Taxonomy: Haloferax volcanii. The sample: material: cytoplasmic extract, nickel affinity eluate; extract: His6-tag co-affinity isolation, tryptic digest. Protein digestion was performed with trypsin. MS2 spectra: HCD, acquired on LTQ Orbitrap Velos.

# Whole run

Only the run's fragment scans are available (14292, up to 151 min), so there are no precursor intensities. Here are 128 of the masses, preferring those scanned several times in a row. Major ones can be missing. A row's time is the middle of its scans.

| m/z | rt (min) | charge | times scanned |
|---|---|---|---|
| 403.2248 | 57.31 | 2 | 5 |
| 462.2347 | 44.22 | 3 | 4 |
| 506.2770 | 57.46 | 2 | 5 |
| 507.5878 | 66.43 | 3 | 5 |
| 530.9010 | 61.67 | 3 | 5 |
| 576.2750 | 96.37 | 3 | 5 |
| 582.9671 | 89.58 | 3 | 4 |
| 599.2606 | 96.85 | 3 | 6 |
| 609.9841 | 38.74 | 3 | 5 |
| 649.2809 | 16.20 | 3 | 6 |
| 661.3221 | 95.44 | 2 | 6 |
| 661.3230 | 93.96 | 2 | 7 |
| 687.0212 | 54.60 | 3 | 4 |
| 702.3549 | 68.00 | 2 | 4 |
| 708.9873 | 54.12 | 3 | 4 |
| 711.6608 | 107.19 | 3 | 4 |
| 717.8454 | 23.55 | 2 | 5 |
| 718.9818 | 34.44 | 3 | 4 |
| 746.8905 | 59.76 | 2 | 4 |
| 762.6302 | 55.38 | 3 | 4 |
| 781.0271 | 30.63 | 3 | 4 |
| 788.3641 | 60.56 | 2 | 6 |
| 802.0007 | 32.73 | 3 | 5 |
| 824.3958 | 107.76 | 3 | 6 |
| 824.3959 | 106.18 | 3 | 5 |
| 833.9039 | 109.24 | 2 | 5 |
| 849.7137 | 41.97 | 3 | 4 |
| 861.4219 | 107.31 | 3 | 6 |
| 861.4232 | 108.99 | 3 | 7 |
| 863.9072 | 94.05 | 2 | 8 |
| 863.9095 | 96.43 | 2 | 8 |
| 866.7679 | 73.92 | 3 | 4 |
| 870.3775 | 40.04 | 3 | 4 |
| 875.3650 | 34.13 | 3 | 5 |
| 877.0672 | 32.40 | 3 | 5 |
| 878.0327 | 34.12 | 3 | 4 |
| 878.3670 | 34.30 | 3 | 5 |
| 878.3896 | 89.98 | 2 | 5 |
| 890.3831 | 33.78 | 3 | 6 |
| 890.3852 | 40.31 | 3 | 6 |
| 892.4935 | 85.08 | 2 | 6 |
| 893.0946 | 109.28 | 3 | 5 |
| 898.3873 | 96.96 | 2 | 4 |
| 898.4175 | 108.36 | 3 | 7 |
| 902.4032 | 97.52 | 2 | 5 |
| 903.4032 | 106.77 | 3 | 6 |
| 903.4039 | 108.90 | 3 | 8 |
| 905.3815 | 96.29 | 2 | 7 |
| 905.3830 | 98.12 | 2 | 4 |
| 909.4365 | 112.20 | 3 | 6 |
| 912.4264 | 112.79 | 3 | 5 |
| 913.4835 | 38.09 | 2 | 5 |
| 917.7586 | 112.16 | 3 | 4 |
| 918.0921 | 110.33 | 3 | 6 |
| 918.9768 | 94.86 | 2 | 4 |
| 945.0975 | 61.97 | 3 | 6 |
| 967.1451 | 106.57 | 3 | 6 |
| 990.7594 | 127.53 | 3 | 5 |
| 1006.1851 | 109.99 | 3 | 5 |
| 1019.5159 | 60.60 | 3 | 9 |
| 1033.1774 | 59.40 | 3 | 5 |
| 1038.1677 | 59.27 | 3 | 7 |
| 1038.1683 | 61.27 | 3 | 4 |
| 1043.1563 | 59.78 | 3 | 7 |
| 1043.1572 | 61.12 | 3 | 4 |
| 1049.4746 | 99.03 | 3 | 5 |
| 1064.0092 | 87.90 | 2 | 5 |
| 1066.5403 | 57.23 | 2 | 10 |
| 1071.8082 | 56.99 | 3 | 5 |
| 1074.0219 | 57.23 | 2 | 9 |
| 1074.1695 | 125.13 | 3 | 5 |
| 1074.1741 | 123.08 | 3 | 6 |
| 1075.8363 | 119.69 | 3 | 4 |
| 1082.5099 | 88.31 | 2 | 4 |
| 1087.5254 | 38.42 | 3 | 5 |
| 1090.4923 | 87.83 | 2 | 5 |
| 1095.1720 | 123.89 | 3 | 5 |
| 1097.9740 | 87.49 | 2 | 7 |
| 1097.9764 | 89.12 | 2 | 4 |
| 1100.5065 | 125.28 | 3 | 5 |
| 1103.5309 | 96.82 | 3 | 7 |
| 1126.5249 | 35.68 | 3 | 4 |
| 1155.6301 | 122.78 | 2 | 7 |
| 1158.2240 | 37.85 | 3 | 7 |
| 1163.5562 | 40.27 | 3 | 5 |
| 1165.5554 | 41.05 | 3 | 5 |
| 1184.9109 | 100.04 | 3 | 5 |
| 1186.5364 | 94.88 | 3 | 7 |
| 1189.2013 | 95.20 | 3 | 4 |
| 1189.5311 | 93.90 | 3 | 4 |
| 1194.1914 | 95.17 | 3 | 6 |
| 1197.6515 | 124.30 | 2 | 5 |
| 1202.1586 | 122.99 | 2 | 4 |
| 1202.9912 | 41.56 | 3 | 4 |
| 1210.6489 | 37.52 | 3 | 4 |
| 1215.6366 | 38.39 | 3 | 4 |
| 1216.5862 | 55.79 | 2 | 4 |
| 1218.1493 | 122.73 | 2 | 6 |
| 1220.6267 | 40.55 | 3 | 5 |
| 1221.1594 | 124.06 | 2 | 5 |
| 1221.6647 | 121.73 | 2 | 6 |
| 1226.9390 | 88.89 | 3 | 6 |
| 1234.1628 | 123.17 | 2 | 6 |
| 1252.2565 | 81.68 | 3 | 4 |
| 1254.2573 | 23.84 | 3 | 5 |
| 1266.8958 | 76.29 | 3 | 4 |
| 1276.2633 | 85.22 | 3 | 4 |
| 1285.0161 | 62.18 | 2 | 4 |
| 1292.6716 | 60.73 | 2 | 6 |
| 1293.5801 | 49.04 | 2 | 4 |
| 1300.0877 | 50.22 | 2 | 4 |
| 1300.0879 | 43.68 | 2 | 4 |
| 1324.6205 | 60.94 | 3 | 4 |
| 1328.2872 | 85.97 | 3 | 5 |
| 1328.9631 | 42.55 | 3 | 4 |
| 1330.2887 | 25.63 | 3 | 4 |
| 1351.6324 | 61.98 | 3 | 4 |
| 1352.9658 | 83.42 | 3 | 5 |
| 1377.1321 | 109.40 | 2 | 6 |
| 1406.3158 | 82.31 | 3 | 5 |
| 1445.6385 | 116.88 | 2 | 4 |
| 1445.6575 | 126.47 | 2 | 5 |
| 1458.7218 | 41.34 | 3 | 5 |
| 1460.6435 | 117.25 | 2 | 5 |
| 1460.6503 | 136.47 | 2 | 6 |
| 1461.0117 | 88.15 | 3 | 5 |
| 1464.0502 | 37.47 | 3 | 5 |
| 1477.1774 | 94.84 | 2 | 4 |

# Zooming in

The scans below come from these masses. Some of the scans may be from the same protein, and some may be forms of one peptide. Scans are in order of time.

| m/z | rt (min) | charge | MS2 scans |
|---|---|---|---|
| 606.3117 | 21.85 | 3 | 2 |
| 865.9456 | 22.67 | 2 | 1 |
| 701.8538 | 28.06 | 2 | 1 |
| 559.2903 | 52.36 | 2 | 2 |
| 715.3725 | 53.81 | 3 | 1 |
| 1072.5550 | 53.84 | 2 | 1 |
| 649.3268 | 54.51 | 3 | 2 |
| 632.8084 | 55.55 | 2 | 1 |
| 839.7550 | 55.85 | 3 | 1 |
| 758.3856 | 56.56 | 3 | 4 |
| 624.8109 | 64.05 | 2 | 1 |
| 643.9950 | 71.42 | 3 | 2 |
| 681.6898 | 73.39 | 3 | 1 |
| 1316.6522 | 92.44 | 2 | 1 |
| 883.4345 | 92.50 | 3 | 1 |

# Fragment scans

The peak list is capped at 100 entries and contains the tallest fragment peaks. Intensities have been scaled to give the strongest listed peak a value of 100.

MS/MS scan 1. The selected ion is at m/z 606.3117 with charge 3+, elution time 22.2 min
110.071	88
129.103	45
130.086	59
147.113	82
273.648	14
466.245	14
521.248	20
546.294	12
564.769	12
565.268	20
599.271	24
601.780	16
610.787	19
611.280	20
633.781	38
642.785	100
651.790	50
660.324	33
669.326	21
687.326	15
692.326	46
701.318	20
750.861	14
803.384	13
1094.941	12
Match: EIREM(+15.99)QTHSSSVVAVK
Estimated confidence: 0.90
Next best: -
Source protein: Translation initiation factor eIF-2B (FQA18_04565, A0A6C0UW22)
Labelled peaks: 110.07 is immonium H, 129.10 is y1-H2O, 130.09 is y1-NH3, 147.11 is y1, 521.25 is b8++, 564.77 is b9++, 599.27 is b10-H2O++, 642.79 is b11-H2O++, 651.79 is b11++, 692.33 is b12-H2O++, 701.32 is b12++, 750.86 is b13++, 803.38 is b6

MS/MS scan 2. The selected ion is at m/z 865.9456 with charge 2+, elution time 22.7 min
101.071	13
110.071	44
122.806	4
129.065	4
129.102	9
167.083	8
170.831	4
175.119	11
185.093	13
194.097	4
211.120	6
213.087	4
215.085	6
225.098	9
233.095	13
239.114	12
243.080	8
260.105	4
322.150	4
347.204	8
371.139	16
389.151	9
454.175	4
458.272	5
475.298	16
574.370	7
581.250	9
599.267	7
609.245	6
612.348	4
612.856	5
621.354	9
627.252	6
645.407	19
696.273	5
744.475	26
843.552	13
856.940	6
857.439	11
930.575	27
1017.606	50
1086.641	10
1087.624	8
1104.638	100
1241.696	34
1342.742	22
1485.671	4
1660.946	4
Match: EMQTHSSSVVAVKATR
Estimated confidence: 0.99
Next best: -
Source protein: Translation initiation factor eIF-2B (FQA18_04565, A0A6C0UW22)
Labelled peaks: 101.07 is immonium Q, 110.07 is immonium H, 175.12 is y1, 211.12 is int TH-CO, 225.10 is int HS, 233.10 is a2, 239.11 is int TH, 243.08 is b2-H2O, 260.11 is int MQ, 347.20 is y3, 371.14 is b3-H2O, 389.15 is b3, 458.27 is y4-NH3, 475.30 is y4, 574.37 is y5, 609.25 is b5-H2O, 612.35 is y12-H2O++, 612.86 is y12-H2O++ isotope, 621.35 is y12++, 627.25 is b5, 645.41 is y6, 696.27 is b6-H2O, 744.48 is y7, 843.55 is y8, 856.94 is prec-H2O++, 857.44 is prec-NH3++, 930.58 is y9, 1017.61 is y10, 1086.64 is y11-H2O, 1087.62 is y11-NH3, 1104.64 is y11, 1241.70 is y12, 1342.74 is y13

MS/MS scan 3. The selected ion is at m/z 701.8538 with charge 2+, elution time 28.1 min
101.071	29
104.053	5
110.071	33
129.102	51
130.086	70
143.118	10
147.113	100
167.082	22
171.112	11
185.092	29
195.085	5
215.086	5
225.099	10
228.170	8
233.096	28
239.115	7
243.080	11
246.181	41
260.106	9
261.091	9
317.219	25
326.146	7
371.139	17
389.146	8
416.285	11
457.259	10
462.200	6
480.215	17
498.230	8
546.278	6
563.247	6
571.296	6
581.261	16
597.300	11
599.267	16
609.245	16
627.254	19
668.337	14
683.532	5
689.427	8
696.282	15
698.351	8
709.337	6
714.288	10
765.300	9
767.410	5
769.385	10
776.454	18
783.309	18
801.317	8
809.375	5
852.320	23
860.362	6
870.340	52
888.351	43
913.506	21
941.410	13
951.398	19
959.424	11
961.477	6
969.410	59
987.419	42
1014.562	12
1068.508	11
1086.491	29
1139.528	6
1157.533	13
Compared with scan 2, the neutral mass is about 328.18 Da lighter. Recurring here: scan 2's b3 and b5. Shifted by that mass: scan 2's y4 to 147.11 (y1 here), y5 to 246.18 (y2 here), y6 to 317.22 (y3 here), y7 to 416.29 (y4 here), y10 to 689.43 (y7 here).
Match: EMQTHSSSVVAVK
Estimated confidence: 0.99
Next best: -
Source protein: Translation initiation factor eIF-2B (FQA18_04565, A0A6C0UW22)
Labelled peaks: 101.07 is immonium Q, 104.05 is immonium M, 110.07 is immonium H, 129.10 is y1-H2O, 130.09 is y1-NH3, 143.12 is int VA-CO, 147.11 is y1, 171.11 is int VA, 225.10 is int HS, 228.17 is y2-H2O, 233.10 is a2, 239.12 is int TH, 243.08 is b2-H2O, 246.18 is y2, 260.11 is int MQ, 261.09 is b2, 317.22 is y3, 326.15 is int THS, 371.14 is b3-H2O, 389.15 is b3, 416.29 is y4, 457.26 is y9++, 609.25 is b5-H2O, 627.25 is b5, 689.43 is y7, 696.28 is b6-H2O, 714.29 is b6, 776.45 is y8, 783.31 is b7-H2O, 801.32 is b7, 860.36 is a8, 870.34 is b8-H2O, 888.35 is b8, 913.51 is y9, 959.42 is a9, 969.41 is b9-H2O, 987.42 is b9, 1014.56 is y10, 1086.49 is b10, 1139.53 is b11-H2O, 1157.53 is b11

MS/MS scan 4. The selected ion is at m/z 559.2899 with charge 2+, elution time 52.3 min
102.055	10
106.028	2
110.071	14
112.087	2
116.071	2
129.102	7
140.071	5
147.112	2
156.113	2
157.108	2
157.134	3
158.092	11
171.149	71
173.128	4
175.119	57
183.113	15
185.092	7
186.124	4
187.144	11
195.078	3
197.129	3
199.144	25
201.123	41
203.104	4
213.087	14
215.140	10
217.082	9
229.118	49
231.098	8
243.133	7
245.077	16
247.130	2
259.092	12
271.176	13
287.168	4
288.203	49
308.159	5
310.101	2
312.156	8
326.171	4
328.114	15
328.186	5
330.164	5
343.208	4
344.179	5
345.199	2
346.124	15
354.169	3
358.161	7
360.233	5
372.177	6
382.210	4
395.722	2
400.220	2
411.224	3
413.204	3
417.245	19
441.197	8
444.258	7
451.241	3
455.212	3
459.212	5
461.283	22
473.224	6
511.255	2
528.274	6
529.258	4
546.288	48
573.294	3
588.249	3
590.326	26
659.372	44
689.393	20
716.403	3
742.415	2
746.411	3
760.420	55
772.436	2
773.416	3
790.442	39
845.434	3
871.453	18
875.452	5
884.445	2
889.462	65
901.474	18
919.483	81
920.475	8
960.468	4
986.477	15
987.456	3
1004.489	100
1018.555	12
Match: IDETIEEIR
Estimated confidence: 0.99
Next best: -
Source protein: Translation initiation factor eIF-2B (FQA18_04565, A0A6C0UW22)
Labelled peaks: 102.06 is immonium E, 112.09 is immonium R-NH3, 157.11 is y1-H2O, 158.09 is y1-NH3, 175.12 is y1, 187.14 is int TI-CO, 197.13 is int TI-H2O, 201.12 is a2, 203.10 is int ET-CO, 213.09 is int ET-H2O, 215.14 is int TI, 217.08 is int DE-CO, 229.12 is b2, 231.10 is int ET, 243.13 is int IE, 245.08 is int DE, 259.09 is int EE, 271.18 is y2-NH3, 288.20 is y2, 326.17 is int ETI-H2O, 328.11 is int DET-H2O, 330.16 is a3, 344.18 is int ETI, 346.12 is int DET, 354.17 is int IEE-H2O, 358.16 is b3, 372.18 is int IEE, 400.22 is y3-NH3, 417.25 is y3, 441.20 is b4-H2O, 459.21 is b4, 473.22 is int ETIE, 528.27 is y4-H2O, 529.26 is y4-NH3, 546.29 is y4, 659.37 is y5, 742.42 is y6-H2O, 760.42 is y6, 871.45 is y7-H2O, 889.46 is y7, 986.48 is y8-H2O, 987.46 is y8-NH3, 1004.49 is y8

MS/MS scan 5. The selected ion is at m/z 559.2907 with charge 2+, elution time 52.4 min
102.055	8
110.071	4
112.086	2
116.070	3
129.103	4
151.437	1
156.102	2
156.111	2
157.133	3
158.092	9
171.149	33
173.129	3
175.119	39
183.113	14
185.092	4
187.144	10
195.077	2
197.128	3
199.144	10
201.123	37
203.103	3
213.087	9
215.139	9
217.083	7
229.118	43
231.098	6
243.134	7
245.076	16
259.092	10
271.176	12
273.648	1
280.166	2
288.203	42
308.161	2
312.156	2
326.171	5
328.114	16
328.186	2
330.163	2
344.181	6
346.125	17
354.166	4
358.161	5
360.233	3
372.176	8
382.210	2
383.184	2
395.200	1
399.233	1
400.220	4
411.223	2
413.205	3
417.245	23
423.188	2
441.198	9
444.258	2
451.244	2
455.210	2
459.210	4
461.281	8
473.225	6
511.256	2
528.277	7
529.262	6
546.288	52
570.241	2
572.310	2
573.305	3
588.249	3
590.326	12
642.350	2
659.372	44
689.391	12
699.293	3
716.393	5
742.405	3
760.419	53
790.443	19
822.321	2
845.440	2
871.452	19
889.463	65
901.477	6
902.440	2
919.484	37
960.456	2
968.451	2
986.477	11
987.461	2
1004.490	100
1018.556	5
The same precursor as scan 4 and at about the same time. The peaks in common include scan 4's y1, y2, y3, y4, y5, y6, y7 and y8.
Match: IDETIEEIR
Estimated confidence: 0.99
Next best: -
Source protein: Translation initiation factor eIF-2B (FQA18_04565, A0A6C0UW22)
Labelled peaks: 102.06 is immonium E, 112.09 is immonium R-NH3, 158.09 is y1-NH3, 175.12 is y1, 187.14 is int TI-CO, 197.13 is int TI-H2O, 201.12 is a2, 203.10 is int ET-CO, 213.09 is int ET-H2O, 215.14 is int TI, 217.08 is int DE-CO, 229.12 is b2, 231.10 is int ET, 243.13 is int IE, 245.08 is int DE, 259.09 is int EE, 271.18 is y2-NH3, 273.65 is y4++, 288.20 is y2, 326.17 is int ETI-H2O, 328.11 is int DET-H2O, 330.16 is a3, 344.18 is int ETI, 346.13 is int DET, 354.17 is int IEE-H2O, 358.16 is b3, 372.18 is int IEE, 399.23 is y3-H2O, 400.22 is y3-NH3, 417.25 is y3, 441.20 is b4-H2O, 459.21 is b4, 473.23 is int ETIE, 528.28 is y4-H2O, 529.26 is y4-NH3, 546.29 is y4, 642.35 is y5-NH3, 659.37 is y5, 742.41 is y6-H2O, 760.42 is y6, 871.45 is y7-H2O, 889.46 is y7, 986.48 is y8-H2O, 987.46 is y8-NH3, 1004.49 is y8

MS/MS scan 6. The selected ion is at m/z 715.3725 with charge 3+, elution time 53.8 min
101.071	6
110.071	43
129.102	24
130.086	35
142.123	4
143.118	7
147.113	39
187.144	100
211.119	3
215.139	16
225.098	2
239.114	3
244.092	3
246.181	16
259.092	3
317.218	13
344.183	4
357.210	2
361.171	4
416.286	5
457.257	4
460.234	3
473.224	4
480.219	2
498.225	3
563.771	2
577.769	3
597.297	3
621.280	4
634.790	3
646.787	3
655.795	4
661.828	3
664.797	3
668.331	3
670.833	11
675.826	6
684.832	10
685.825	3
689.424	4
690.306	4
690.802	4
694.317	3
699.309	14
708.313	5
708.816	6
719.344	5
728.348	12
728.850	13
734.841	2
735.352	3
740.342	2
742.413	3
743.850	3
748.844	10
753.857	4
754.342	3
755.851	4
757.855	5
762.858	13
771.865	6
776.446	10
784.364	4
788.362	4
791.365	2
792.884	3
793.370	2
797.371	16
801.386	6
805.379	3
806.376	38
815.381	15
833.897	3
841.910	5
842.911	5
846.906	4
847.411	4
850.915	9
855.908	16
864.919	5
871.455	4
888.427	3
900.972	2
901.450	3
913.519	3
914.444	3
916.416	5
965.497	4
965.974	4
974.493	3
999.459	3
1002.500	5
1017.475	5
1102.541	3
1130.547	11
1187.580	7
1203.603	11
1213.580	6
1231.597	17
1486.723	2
Relative to scan 3, the neutral mass is about 741.40 Da heavier. Recurring here: that scan's y1, y2, y3, y4, y7, y8, y9 and y9++. Moved by the same mass: that scan's b2 to 1002.50 (b8 here), b3 to 1130.55 (b9 here).
Match: TIEEIREMQTHSSSVVAVK
Estimated confidence: 0.99
Next best: -
Source protein: Translation initiation factor eIF-2B (FQA18_04565, A0A6C0UW22)
Labelled peaks: 101.07 is immonium Q, 110.07 is immonium H, 129.10 is y1-H2O, 130.09 is y1-NH3, 147.11 is y1, 187.14 is a2, 211.12 is int TH-CO, 215.14 is b2, 225.10 is int HS, 239.11 is int TH, 246.18 is y2, 259.09 is int EE, 317.22 is y3, 344.18 is b3, 357.21 is int SVVA, 361.17 is int SSSV, 416.29 is y4, 457.26 is y9++, 473.22 is b4, 675.83 is b11-H2O++, 684.83 is b11++, 689.42 is y7, 719.34 is b12-H2O++, 728.35 is b12++, 728.85 is b12++ isotope, 742.41 is b6, 762.86 is b13-H2O++, 771.87 is b13++, 776.45 is y8, 806.38 is b14-H2O++, 815.38 is b14++, 855.91 is b15-H2O++, 864.92 is b15++, 871.46 is b7, 900.97 is y16++, 913.52 is y9, 914.44 is b16++, 965.50 is y17++, 974.49 is a8, 1002.50 is b8, 1130.55 is b9, 1203.60 is a10, 1213.58 is b10-H2O, 1231.60 is b10

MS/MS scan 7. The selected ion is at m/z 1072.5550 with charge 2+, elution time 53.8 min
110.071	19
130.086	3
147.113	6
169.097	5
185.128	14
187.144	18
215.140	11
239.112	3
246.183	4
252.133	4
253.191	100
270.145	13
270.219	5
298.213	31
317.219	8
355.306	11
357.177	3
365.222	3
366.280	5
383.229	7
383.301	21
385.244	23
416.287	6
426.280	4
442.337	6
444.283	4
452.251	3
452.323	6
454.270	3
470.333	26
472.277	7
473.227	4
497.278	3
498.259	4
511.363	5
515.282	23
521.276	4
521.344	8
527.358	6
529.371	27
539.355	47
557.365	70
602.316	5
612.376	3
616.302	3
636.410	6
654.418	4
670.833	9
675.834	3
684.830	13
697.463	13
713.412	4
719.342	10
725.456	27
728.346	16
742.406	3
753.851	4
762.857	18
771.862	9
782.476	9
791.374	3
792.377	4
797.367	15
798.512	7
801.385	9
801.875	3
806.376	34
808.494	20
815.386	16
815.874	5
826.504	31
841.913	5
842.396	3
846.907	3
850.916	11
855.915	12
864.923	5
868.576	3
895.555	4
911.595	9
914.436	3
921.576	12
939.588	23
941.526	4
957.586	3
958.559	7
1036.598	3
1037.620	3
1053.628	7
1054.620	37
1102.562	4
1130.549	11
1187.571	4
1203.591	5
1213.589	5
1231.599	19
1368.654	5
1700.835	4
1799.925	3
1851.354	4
Same neutral mass as scan 6, in a different charge state and at about the same time. The peaks in common include that scan's b13++, b14++, b15++, b16++, y1, y2, y3 and y4.
Match: TIEEIREMQTHSSSVVAVK
Estimated confidence: 0.99
Next best: -
Source protein: Translation initiation factor eIF-2B (FQA18_04565, A0A6C0UW22)
Labelled peaks: 110.07 is immonium H, 130.09 is y1-NH3, 147.11 is y1, 187.14 is a2, 215.14 is b2, 246.18 is y2, 317.22 is y3, 416.29 is y4, 473.23 is b4, 616.30 is b10++, 675.83 is b11-H2O++, 684.83 is b11++, 719.34 is b12-H2O++, 728.35 is b12++, 742.41 is b6, 762.86 is b13-H2O++, 771.86 is b13++, 806.38 is b14-H2O++, 815.39 is b14++, 855.92 is b15-H2O++, 864.92 is b15++, 914.44 is b16++, 1102.56 is a9, 1130.55 is b9, 1213.59 is b10-H2O, 1231.60 is b10, 1368.65 is b11

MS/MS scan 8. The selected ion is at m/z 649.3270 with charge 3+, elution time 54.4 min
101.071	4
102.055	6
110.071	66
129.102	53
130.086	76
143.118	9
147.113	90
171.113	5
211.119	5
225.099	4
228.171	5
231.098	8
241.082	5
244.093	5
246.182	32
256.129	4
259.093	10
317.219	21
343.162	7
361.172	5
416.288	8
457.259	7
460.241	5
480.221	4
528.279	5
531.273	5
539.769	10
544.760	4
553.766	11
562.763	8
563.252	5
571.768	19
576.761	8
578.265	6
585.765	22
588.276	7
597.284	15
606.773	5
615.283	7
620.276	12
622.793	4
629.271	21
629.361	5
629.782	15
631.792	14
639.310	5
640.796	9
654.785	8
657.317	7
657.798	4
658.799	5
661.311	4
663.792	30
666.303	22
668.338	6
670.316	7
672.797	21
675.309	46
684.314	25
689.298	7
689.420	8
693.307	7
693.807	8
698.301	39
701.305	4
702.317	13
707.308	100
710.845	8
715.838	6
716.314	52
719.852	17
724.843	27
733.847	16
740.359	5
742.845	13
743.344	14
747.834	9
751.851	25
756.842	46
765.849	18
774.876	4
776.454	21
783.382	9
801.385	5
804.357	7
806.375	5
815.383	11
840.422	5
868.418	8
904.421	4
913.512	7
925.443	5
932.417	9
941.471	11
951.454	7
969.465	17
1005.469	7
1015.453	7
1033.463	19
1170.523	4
Against scan 1, this peptide measures about 129.05 Da heavier. The peaks in common include that scan's y1. Moved by the same mass, divided by the ion's charge: that scan's b6 to 932.42 (b7 here), b8++ to 585.77 (b9++ here), b11++ to 716.31 (b12++ here), b12++ to 765.85 (b13++ here), b13++ to 815.38 (b14++ here).
Match: EEIREM(+15.99)QTHSSSVVAVK
Estimated confidence: 0.99
Next best: -
Source protein: Translation initiation factor eIF-2B (FQA18_04565, A0A6C0UW22)
Labelled peaks: 101.07 is immonium Q, 102.06 is a1, 110.07 is immonium H, 129.10 is y1-H2O, 130.09 is y1-NH3, 143.12 is int VA-CO, 147.11 is y1, 171.11 is int VA, 225.10 is int HS, 228.17 is y2-H2O, 231.10 is a2, 241.08 is b2-H2O, 246.18 is y2, 256.13 is b4-NH3++, 259.09 is b2, 317.22 is y3, 361.17 is int SSSV, 416.29 is y4, 457.26 is y9++, 528.28 is b4, 576.76 is b9-H2O++, 585.77 is b9++, 620.28 is b10-H2O++, 639.31 is b5-H2O, 657.32 is b5, 663.79 is b11-H2O++, 672.80 is b11++, 689.42 is y7, 707.31 is b12-H2O++, 716.31 is b12++, 740.36 is b6-CH4SO, 756.84 is b13-H2O++, 765.85 is b13++, 776.45 is y8, 804.36 is b6, 806.38 is b14-H2O++, 815.38 is b14++, 868.42 is b7-CH4SO, 904.42 is a7, 913.51 is y9, 932.42 is b7, 969.47 is b8-CH4SO, 1005.47 is a8, 1015.45 is b8-H2O, 1033.46 is b8, 1170.52 is b9

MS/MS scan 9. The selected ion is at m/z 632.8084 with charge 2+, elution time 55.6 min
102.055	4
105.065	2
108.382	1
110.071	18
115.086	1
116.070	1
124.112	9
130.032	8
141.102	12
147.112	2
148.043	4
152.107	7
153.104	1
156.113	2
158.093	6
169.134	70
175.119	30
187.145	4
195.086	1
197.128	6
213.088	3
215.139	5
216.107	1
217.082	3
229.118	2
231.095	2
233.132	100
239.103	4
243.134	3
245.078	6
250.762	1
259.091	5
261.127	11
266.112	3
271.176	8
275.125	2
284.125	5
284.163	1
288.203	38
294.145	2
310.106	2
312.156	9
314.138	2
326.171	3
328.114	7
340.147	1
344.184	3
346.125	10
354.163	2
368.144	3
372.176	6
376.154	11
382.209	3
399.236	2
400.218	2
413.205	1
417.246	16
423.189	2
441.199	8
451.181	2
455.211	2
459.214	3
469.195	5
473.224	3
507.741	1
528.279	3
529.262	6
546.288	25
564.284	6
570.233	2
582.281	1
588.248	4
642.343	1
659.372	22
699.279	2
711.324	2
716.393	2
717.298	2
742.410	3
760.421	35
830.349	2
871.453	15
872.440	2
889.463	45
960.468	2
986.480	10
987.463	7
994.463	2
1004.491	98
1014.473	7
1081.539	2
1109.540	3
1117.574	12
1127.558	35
Against scan 5, this peptide measures about 147.04 Da heavier. Shared peaks include that scan's y1, y2, y3, y4, y5, y6, y7 and y8. Shifted by that mass: scan 5's b2 to 376.15 (b3 here).
Match: M(+15.99)IDETIEEIR
Estimated confidence: 0.99
Next best: -
Source protein: Translation initiation factor eIF-2B (FQA18_04565, A0A6C0UW22)
Labelled peaks: 102.06 is immonium E, 158.09 is y1-NH3, 175.12 is y1, 187.15 is int TI-CO, 197.13 is b2-CH4SO, 215.14 is int TI, 217.08 is int DE-CO, 229.12 is int ID, 233.13 is a2, 243.13 is int IE, 245.08 is int DE, 259.09 is int EE, 261.13 is b2, 271.18 is y2-NH3, 288.20 is y2, 312.16 is b3-CH4SO, 326.17 is int ETI-H2O, 328.11 is int DET-H2O, 344.18 is int ETI, 346.13 is int DET, 354.16 is int IEE-H2O, 372.18 is int IEE, 376.15 is b3, 399.24 is y3-H2O, 400.22 is y3-NH3, 417.25 is y3, 441.20 is b4-CH4SO, 473.22 is int ETIE, 528.28 is y4-H2O, 529.26 is y4-NH3, 546.29 is y4, 642.34 is y5-NH3, 659.37 is y5, 742.41 is y6-H2O, 760.42 is y6, 871.45 is y7-H2O, 872.44 is y7-NH3, 889.46 is y7, 986.48 is y8-H2O, 987.46 is y8-NH3, 1004.49 is y8, 1117.57 is y9

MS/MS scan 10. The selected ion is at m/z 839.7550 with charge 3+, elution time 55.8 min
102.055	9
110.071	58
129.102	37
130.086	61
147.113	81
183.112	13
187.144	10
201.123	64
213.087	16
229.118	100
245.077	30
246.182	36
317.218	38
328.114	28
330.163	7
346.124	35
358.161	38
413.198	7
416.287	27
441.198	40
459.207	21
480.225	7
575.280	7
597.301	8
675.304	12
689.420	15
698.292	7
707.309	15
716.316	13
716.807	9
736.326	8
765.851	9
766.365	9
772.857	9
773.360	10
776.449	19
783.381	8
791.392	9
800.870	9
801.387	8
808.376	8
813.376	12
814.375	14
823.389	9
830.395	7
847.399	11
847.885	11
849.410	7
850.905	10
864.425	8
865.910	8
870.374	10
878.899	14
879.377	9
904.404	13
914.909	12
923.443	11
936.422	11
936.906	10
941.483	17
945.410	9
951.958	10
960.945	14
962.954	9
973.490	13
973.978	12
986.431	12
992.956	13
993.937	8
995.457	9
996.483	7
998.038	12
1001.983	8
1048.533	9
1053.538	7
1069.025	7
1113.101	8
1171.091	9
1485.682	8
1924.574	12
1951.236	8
Against scan 8, this peptide measures about 571.28 Da heavier. Shared peaks include that scan's y1, y2, y3, y4, y7 and y8.
Match: IDETIEEIREM(+15.99)QTHSSSVVAVK
Estimated confidence: 0.90
Next best: -
Source protein: Translation initiation factor eIF-2B (FQA18_04565, A0A6C0UW22)
Labelled peaks: 102.06 is immonium E, 110.07 is immonium H, 129.10 is y1-H2O, 130.09 is y1-NH3, 147.11 is y1, 201.12 is a2, 229.12 is b2, 245.08 is int DE, 246.18 is y2, 317.22 is y3, 328.11 is int DET-H2O, 330.16 is a3, 346.12 is int DET, 358.16 is b3, 416.29 is y4, 441.20 is b4-H2O, 459.21 is b4, 689.42 is y7, 776.45 is y8, 941.48 is y17-CH4SO++, 973.49 is y17++, 992.96 is b17-H2O++, 1485.68 is b12-H2O

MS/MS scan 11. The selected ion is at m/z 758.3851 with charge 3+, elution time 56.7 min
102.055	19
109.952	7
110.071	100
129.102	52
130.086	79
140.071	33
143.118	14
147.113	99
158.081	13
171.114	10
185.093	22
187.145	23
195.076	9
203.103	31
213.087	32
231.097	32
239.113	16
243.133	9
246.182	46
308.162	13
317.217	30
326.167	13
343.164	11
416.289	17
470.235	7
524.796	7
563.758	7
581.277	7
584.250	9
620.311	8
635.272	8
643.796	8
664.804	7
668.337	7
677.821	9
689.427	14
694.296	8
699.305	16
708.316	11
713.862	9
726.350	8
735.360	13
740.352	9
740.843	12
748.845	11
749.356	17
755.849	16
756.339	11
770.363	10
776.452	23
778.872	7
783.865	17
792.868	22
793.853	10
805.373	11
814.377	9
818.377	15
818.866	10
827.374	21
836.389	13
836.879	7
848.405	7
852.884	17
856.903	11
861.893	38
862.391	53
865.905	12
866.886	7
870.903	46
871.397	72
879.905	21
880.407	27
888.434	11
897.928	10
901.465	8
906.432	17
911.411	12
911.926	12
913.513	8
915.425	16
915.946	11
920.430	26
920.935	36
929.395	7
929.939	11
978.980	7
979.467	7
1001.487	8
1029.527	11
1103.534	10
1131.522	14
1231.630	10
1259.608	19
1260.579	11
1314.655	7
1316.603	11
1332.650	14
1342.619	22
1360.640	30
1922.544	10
Relative to scan 6, the neutral mass is about 129.04 Da heavier. Recurring here: scan 6's y1, y2, y3, y4, y7, y8 and y9. Moved by the same mass, divided by the ion's charge: that scan's b8 to 1131.52 (b9 here), b9 to 1259.61 (b10 here), b10 to 1360.64 (b11 here), b11++ to 749.36 (b12++ here), b12++ to 792.87 (b13++ here).
Match: ETIEEIREMQTHSSSVVAVK
Estimated confidence: 0.99
Next best: -
Source protein: Translation initiation factor eIF-2B (FQA18_04565, A0A6C0UW22)
Labelled peaks: 102.06 is a1, 110.07 is immonium H, 129.10 is y1-H2O, 130.09 is y1-NH3, 143.12 is int VA-CO, 147.11 is y1, 171.11 is int VA, 203.10 is a2, 213.09 is b2-H2O, 231.10 is b2, 239.11 is int TH, 243.13 is int IE, 246.18 is y2, 317.22 is y3, 326.17 is b3-H2O, 416.29 is y4, 584.25 is b5-H2O, 689.43 is y7, 740.35 is b12-H2O++, 740.84 is b12-NH3++, 749.36 is b12++, 776.45 is y8, 783.87 is b13-H2O++, 792.87 is b13++, 827.37 is b14-H2O++, 836.39 is b14++, 870.90 is b15-H2O++, 871.40 is b15-NH3++, 879.91 is b15++, 880.41 is b15++ isotope, 913.51 is y9, 920.43 is b16-H2O++, 920.94 is b16-NH3++, 978.98 is b17++, 1131.52 is b9, 1259.61 is b10, 1332.65 is a11, 1342.62 is b11-H2O, 1360.64 is b11

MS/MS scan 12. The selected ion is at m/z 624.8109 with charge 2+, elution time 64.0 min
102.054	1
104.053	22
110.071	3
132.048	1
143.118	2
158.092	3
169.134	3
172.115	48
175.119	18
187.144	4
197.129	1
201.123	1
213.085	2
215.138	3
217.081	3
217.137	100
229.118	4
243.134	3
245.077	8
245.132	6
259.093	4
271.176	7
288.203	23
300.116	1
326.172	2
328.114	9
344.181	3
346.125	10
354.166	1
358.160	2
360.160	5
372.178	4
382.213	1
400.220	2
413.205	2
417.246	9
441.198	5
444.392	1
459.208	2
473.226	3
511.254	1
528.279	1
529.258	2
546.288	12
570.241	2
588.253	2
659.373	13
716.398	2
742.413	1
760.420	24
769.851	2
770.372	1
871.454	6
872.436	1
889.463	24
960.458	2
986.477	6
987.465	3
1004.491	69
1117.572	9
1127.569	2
Relative to scan 9, the neutral mass is about 16.00 Da lighter. The peaks in common include that scan's y2, y3, y4, y5, y6, y7, y8 and y9. Shifted by that mass: that scan's b2 to 245.13, b3 to 360.16.
Match: MIDETIEEIR
Estimated confidence: 0.99
Next best: -
Source protein: Translation initiation factor eIF-2B (FQA18_04565, A0A6C0UW22)
Labelled peaks: 102.05 is immonium E, 104.05 is immonium M, 158.09 is y1-NH3, 175.12 is y1, 187.14 is int TI-CO, 197.13 is int TI-H2O, 201.12 is int ID-CO, 215.14 is int TI, 217.08 is int DE-CO, 217.14 is a2, 229.12 is int ID, 243.13 is int IE, 245.08 is int DE, 245.13 is b2, 259.09 is int EE, 271.18 is y2-NH3, 288.20 is y2, 326.17 is int ETI-H2O, 328.11 is int DET-H2O, 344.18 is int ETI, 346.13 is int DET, 354.17 is int IEE-H2O, 358.16 is int IDE, 360.16 is b3, 372.18 is int IEE, 400.22 is y3-NH3, 417.25 is y3, 459.21 is int IDET, 473.23 is int ETIE, 528.28 is y4-H2O, 529.26 is y4-NH3, 546.29 is y4, 659.37 is y5, 742.41 is y6-H2O, 760.42 is y6, 871.45 is y7-H2O, 872.44 is y7-NH3, 889.46 is y7, 986.48 is y8-H2O, 987.47 is y8-NH3, 1004.49 is y8, 1117.57 is y9

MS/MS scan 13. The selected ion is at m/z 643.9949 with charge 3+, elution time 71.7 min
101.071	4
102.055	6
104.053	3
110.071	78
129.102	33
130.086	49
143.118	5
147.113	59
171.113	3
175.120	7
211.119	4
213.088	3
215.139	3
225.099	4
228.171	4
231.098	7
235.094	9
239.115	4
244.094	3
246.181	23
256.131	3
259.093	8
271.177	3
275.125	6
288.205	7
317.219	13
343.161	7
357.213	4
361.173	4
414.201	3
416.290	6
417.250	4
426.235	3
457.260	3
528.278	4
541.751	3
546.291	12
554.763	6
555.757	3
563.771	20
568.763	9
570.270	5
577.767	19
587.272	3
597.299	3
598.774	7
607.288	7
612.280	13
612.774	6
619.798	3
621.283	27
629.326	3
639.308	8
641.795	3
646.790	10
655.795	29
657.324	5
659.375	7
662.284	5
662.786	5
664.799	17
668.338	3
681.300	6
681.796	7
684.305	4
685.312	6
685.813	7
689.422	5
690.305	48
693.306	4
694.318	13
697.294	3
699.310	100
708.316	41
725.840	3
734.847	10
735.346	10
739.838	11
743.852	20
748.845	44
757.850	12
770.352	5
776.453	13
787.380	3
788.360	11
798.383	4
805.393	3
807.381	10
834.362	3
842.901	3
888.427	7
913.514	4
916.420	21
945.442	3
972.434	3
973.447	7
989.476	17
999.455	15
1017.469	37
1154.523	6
Compared with scan 8, the neutral mass is about 16.00 Da lighter. The peaks in common include that scan's y1, y2, y3, y4, y7, y8, y9 and y9++. Shifted by that mass, divided by the ion's charge: that scan's b6 to 788.36, b7 to 916.42, b8 to 1017.47, b9 to 1154.52, b9++ to 577.77.
Match: EEIREMQTHSSSVVAVK
Estimated confidence: 0.99
Next best: -
Source protein: Translation initiation factor eIF-2B (FQA18_04565, A0A6C0UW22)
Labelled peaks: 101.07 is immonium Q, 102.06 is a1, 104.05 is immonium M, 110.07 is immonium H, 129.10 is y1-H2O, 130.09 is y1-NH3, 143.12 is int VA-CO, 147.11 is y1, 171.11 is int VA, 211.12 is int TH-CO, 225.10 is int HS, 228.17 is y2-H2O, 231.10 is a2, 239.12 is int TH, 246.18 is y2, 256.13 is b4-NH3++, 259.09 is b2, 317.22 is y3, 357.21 is int SVVA, 361.17 is int SSSV, 416.29 is y4, 457.26 is y9++, 528.28 is b4, 568.76 is b9-H2O++, 577.77 is b9++, 612.28 is b10-H2O++, 612.77 is b10-NH3++, 621.28 is b10++, 629.33 is a5, 639.31 is b5-H2O, 655.80 is b11-H2O++, 657.32 is b5, 664.80 is b11++, 689.42 is y7, 699.31 is b12-H2O++, 708.32 is b12++, 748.85 is b13-H2O++, 757.85 is b13++, 770.35 is b6-H2O, 776.45 is y8, 788.36 is b6, 798.38 is b14-H2O++, 807.38 is b14++, 842.90 is b15++, 888.43 is a7, 913.51 is y9, 916.42 is b7, 989.48 is a8, 999.46 is b8-H2O, 1017.47 is b8, 1154.52 is b9

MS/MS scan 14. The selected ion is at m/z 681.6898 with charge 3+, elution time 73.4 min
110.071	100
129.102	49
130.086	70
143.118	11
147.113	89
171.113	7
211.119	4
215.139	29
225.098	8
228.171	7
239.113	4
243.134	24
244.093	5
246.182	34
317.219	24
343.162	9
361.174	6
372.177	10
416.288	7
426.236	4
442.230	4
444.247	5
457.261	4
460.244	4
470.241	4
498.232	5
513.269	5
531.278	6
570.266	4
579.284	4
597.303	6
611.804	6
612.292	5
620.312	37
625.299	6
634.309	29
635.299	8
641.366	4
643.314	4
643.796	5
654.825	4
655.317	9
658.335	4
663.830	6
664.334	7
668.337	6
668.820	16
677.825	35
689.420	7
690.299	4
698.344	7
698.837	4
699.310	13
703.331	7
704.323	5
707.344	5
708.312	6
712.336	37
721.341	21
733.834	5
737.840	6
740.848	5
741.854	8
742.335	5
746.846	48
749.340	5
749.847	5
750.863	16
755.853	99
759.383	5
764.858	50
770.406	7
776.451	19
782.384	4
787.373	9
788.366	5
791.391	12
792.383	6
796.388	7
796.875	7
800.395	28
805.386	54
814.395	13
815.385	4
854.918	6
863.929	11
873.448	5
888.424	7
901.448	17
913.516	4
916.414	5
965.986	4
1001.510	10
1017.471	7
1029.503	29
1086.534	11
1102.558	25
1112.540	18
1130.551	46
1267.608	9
Relative to scan 7, the neutral mass is about 101.05 Da lighter. Recurring here: that scan's y1, y2, y3 and y4. Moved by the same mass: that scan's b4 to 372.18 (b3 here), b6 to 641.37 (b5 here), b9 to 1029.50 (b8 here), b10 to 1130.55 (b9 here), b11 to 1267.61 (b10 here).
Match: IEEIREMQTHSSSVVAVK
Estimated confidence: 0.99
Next best: -
Source protein: Translation initiation factor eIF-2B (FQA18_04565, A0A6C0UW22)
Labelled peaks: 110.07 is immonium H, 129.10 is y1-H2O, 130.09 is y1-NH3, 143.12 is int VA-CO, 147.11 is y1, 171.11 is int VA, 211.12 is int TH-CO, 215.14 is a2, 225.10 is int HS, 228.17 is y2-H2O, 239.11 is int TH, 243.13 is b2, 246.18 is y2, 317.22 is y3, 361.17 is int SSSV, 372.18 is b3, 416.29 is y4, 457.26 is y9++, 625.30 is b10-H2O++, 634.31 is b10++, 641.37 is b5, 668.82 is b11-H2O++, 677.83 is b11++, 689.42 is y7, 712.34 is b12-H2O++, 721.34 is b12++, 755.85 is b13-H2O++, 764.86 is b13++, 770.41 is b6, 776.45 is y8, 805.39 is b14-H2O++, 814.40 is b14++, 854.92 is b15-H2O++, 863.93 is b15++, 873.45 is a7, 901.45 is b7, 913.52 is y9, 1001.51 is a8, 1029.50 is b8, 1102.56 is a9, 1112.54 is b9-H2O, 1130.55 is b9, 1267.61 is b10

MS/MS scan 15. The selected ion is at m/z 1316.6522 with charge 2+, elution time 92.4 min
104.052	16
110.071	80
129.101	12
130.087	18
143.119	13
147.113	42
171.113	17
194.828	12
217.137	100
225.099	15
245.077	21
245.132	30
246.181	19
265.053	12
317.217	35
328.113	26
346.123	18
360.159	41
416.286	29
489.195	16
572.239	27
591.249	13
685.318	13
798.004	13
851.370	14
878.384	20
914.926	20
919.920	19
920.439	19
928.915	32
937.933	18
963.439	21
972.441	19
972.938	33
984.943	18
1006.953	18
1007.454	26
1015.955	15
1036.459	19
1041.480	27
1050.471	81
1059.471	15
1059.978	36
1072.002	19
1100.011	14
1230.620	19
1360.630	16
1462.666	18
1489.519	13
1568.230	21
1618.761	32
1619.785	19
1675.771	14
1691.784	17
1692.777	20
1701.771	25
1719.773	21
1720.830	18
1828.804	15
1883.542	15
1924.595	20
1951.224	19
Relative to scan 11, the neutral mass is about 359.16 Da heavier. Shared peaks include that scan's y1, y2, y3 and y4. Moved by the same mass, divided by the ion's charge: scan 11's b10 to 1618.76 (b13 here), b11 to 1719.77 (b14 here), b12++ to 928.92 (b15++ here), b13++ to 972.44 (b16++ here), b14++ to 1015.96 (b17++ here).
Match: MIDETIEEIREMQTHSSSVVAVK
Estimated confidence: 0.99
Next best: -
Source protein: Translation initiation factor eIF-2B (FQA18_04565, A0A6C0UW22)
Labelled peaks: 104.05 is immonium M, 110.07 is immonium H, 129.10 is y1-H2O, 130.09 is y1-NH3, 143.12 is int VA-CO, 147.11 is y1, 171.11 is int VA, 217.14 is a2, 225.10 is int HS, 245.08 is int DE, 245.13 is b2, 246.18 is y2, 317.22 is y3, 328.11 is int DET-H2O, 346.12 is int DET, 360.16 is b3, 416.29 is y4, 489.20 is b4, 572.24 is b5-H2O, 685.32 is b6-H2O, 919.92 is b15-H2O++, 928.92 is b15++, 963.44 is b16-H2O++, 972.44 is b16++, 972.94 is b16++ isotope, 1006.95 is b17-H2O++, 1007.45 is b17-NH3++, 1015.96 is b17++, 1050.47 is b18-H2O++, 1059.47 is b18++, 1059.98 is b18++ isotope, 1100.01 is b19-H2O++, 1230.62 is b10, 1618.76 is b13, 1691.78 is a14, 1692.78 is a14 isotope, 1701.77 is b14-H2O, 1719.77 is b14

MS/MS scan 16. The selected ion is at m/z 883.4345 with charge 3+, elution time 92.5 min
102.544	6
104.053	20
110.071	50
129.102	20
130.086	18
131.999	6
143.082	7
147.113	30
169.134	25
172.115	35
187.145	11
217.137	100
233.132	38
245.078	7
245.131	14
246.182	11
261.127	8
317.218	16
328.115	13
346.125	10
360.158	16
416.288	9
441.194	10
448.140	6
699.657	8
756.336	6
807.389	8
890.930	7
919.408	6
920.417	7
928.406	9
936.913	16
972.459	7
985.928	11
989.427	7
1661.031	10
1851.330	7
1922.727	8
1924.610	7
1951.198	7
Relative to scan 15, the neutral mass is about 15.99 Da heavier. Recurring here: scan 15's b2, b3, y1, y2, y3 and y4.
Match: MIDETIEEIREM(+15.99)QTHSSSVVAVK
Estimated confidence: 0.90
Next best: -
Source protein: Translation initiation factor eIF-2B (FQA18_04565, A0A6C0UW22)
Labelled peaks: 104.05 is immonium M, 110.07 is immonium H, 129.10 is y1-H2O, 130.09 is y1-NH3, 147.11 is y1, 217.14 is a2, 245.08 is int DE, 245.13 is b2, 246.18 is y2, 317.22 is y3, 328.12 is int DET-H2O, 346.13 is int DET, 360.16 is b3, 416.29 is y4, 928.41 is b15-NH3++

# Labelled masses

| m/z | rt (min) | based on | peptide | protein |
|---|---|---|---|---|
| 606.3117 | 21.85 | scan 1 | EIREM(+15.99)QTHSSSVVAVK | Translation initiation factor eIF-2B (A0A6C0UW22) |
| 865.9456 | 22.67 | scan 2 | EMQTHSSSVVAVKATR | Translation initiation factor eIF-2B (A0A6C0UW22) |
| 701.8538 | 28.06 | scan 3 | EMQTHSSSVVAVK | Translation initiation factor eIF-2B (A0A6C0UW22) |
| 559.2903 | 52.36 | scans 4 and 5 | IDETIEEIR | Translation initiation factor eIF-2B (A0A6C0UW22) |
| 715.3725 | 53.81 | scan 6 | TIEEIREMQTHSSSVVAVK | Translation initiation factor eIF-2B (A0A6C0UW22) |
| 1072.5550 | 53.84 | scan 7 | TIEEIREMQTHSSSVVAVK | Translation initiation factor eIF-2B (A0A6C0UW22) |
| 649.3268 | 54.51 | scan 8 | EEIREM(+15.99)QTHSSSVVAVK | Translation initiation factor eIF-2B (A0A6C0UW22) |
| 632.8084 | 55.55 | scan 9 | M(+15.99)IDETIEEIR | Translation initiation factor eIF-2B (A0A6C0UW22) |
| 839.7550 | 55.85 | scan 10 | IDETIEEIREM(+15.99)QTHSSSVVAVK | Translation initiation factor eIF-2B (A0A6C0UW22) |
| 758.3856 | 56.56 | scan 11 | ETIEEIREMQTHSSSVVAVK | Translation initiation factor eIF-2B (A0A6C0UW22) |
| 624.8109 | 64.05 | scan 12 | MIDETIEEIR | Translation initiation factor eIF-2B (A0A6C0UW22) |
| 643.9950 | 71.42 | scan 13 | EEIREMQTHSSSVVAVK | Translation initiation factor eIF-2B (A0A6C0UW22) |
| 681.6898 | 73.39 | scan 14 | IEEIREMQTHSSSVVAVK | Translation initiation factor eIF-2B (A0A6C0UW22) |
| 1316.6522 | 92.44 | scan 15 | MIDETIEEIREMQTHSSSVVAVK | Translation initiation factor eIF-2B (A0A6C0UW22) |
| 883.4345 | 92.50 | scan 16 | MIDETIEEIREM(+15.99)QTHSSSVVAVK | Translation initiation factor eIF-2B (A0A6C0UW22) |

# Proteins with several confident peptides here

- Scans 1, 2, 3, 4, 5, 6, 7, 8, 9, 10, 11, 12, 13, 14, 15 and 16: 11 peptides of Translation initiation factor eIF-2B (FQA18_04565, A0A6C0UW22). These scans cover residues 1-26 of its 282 residues.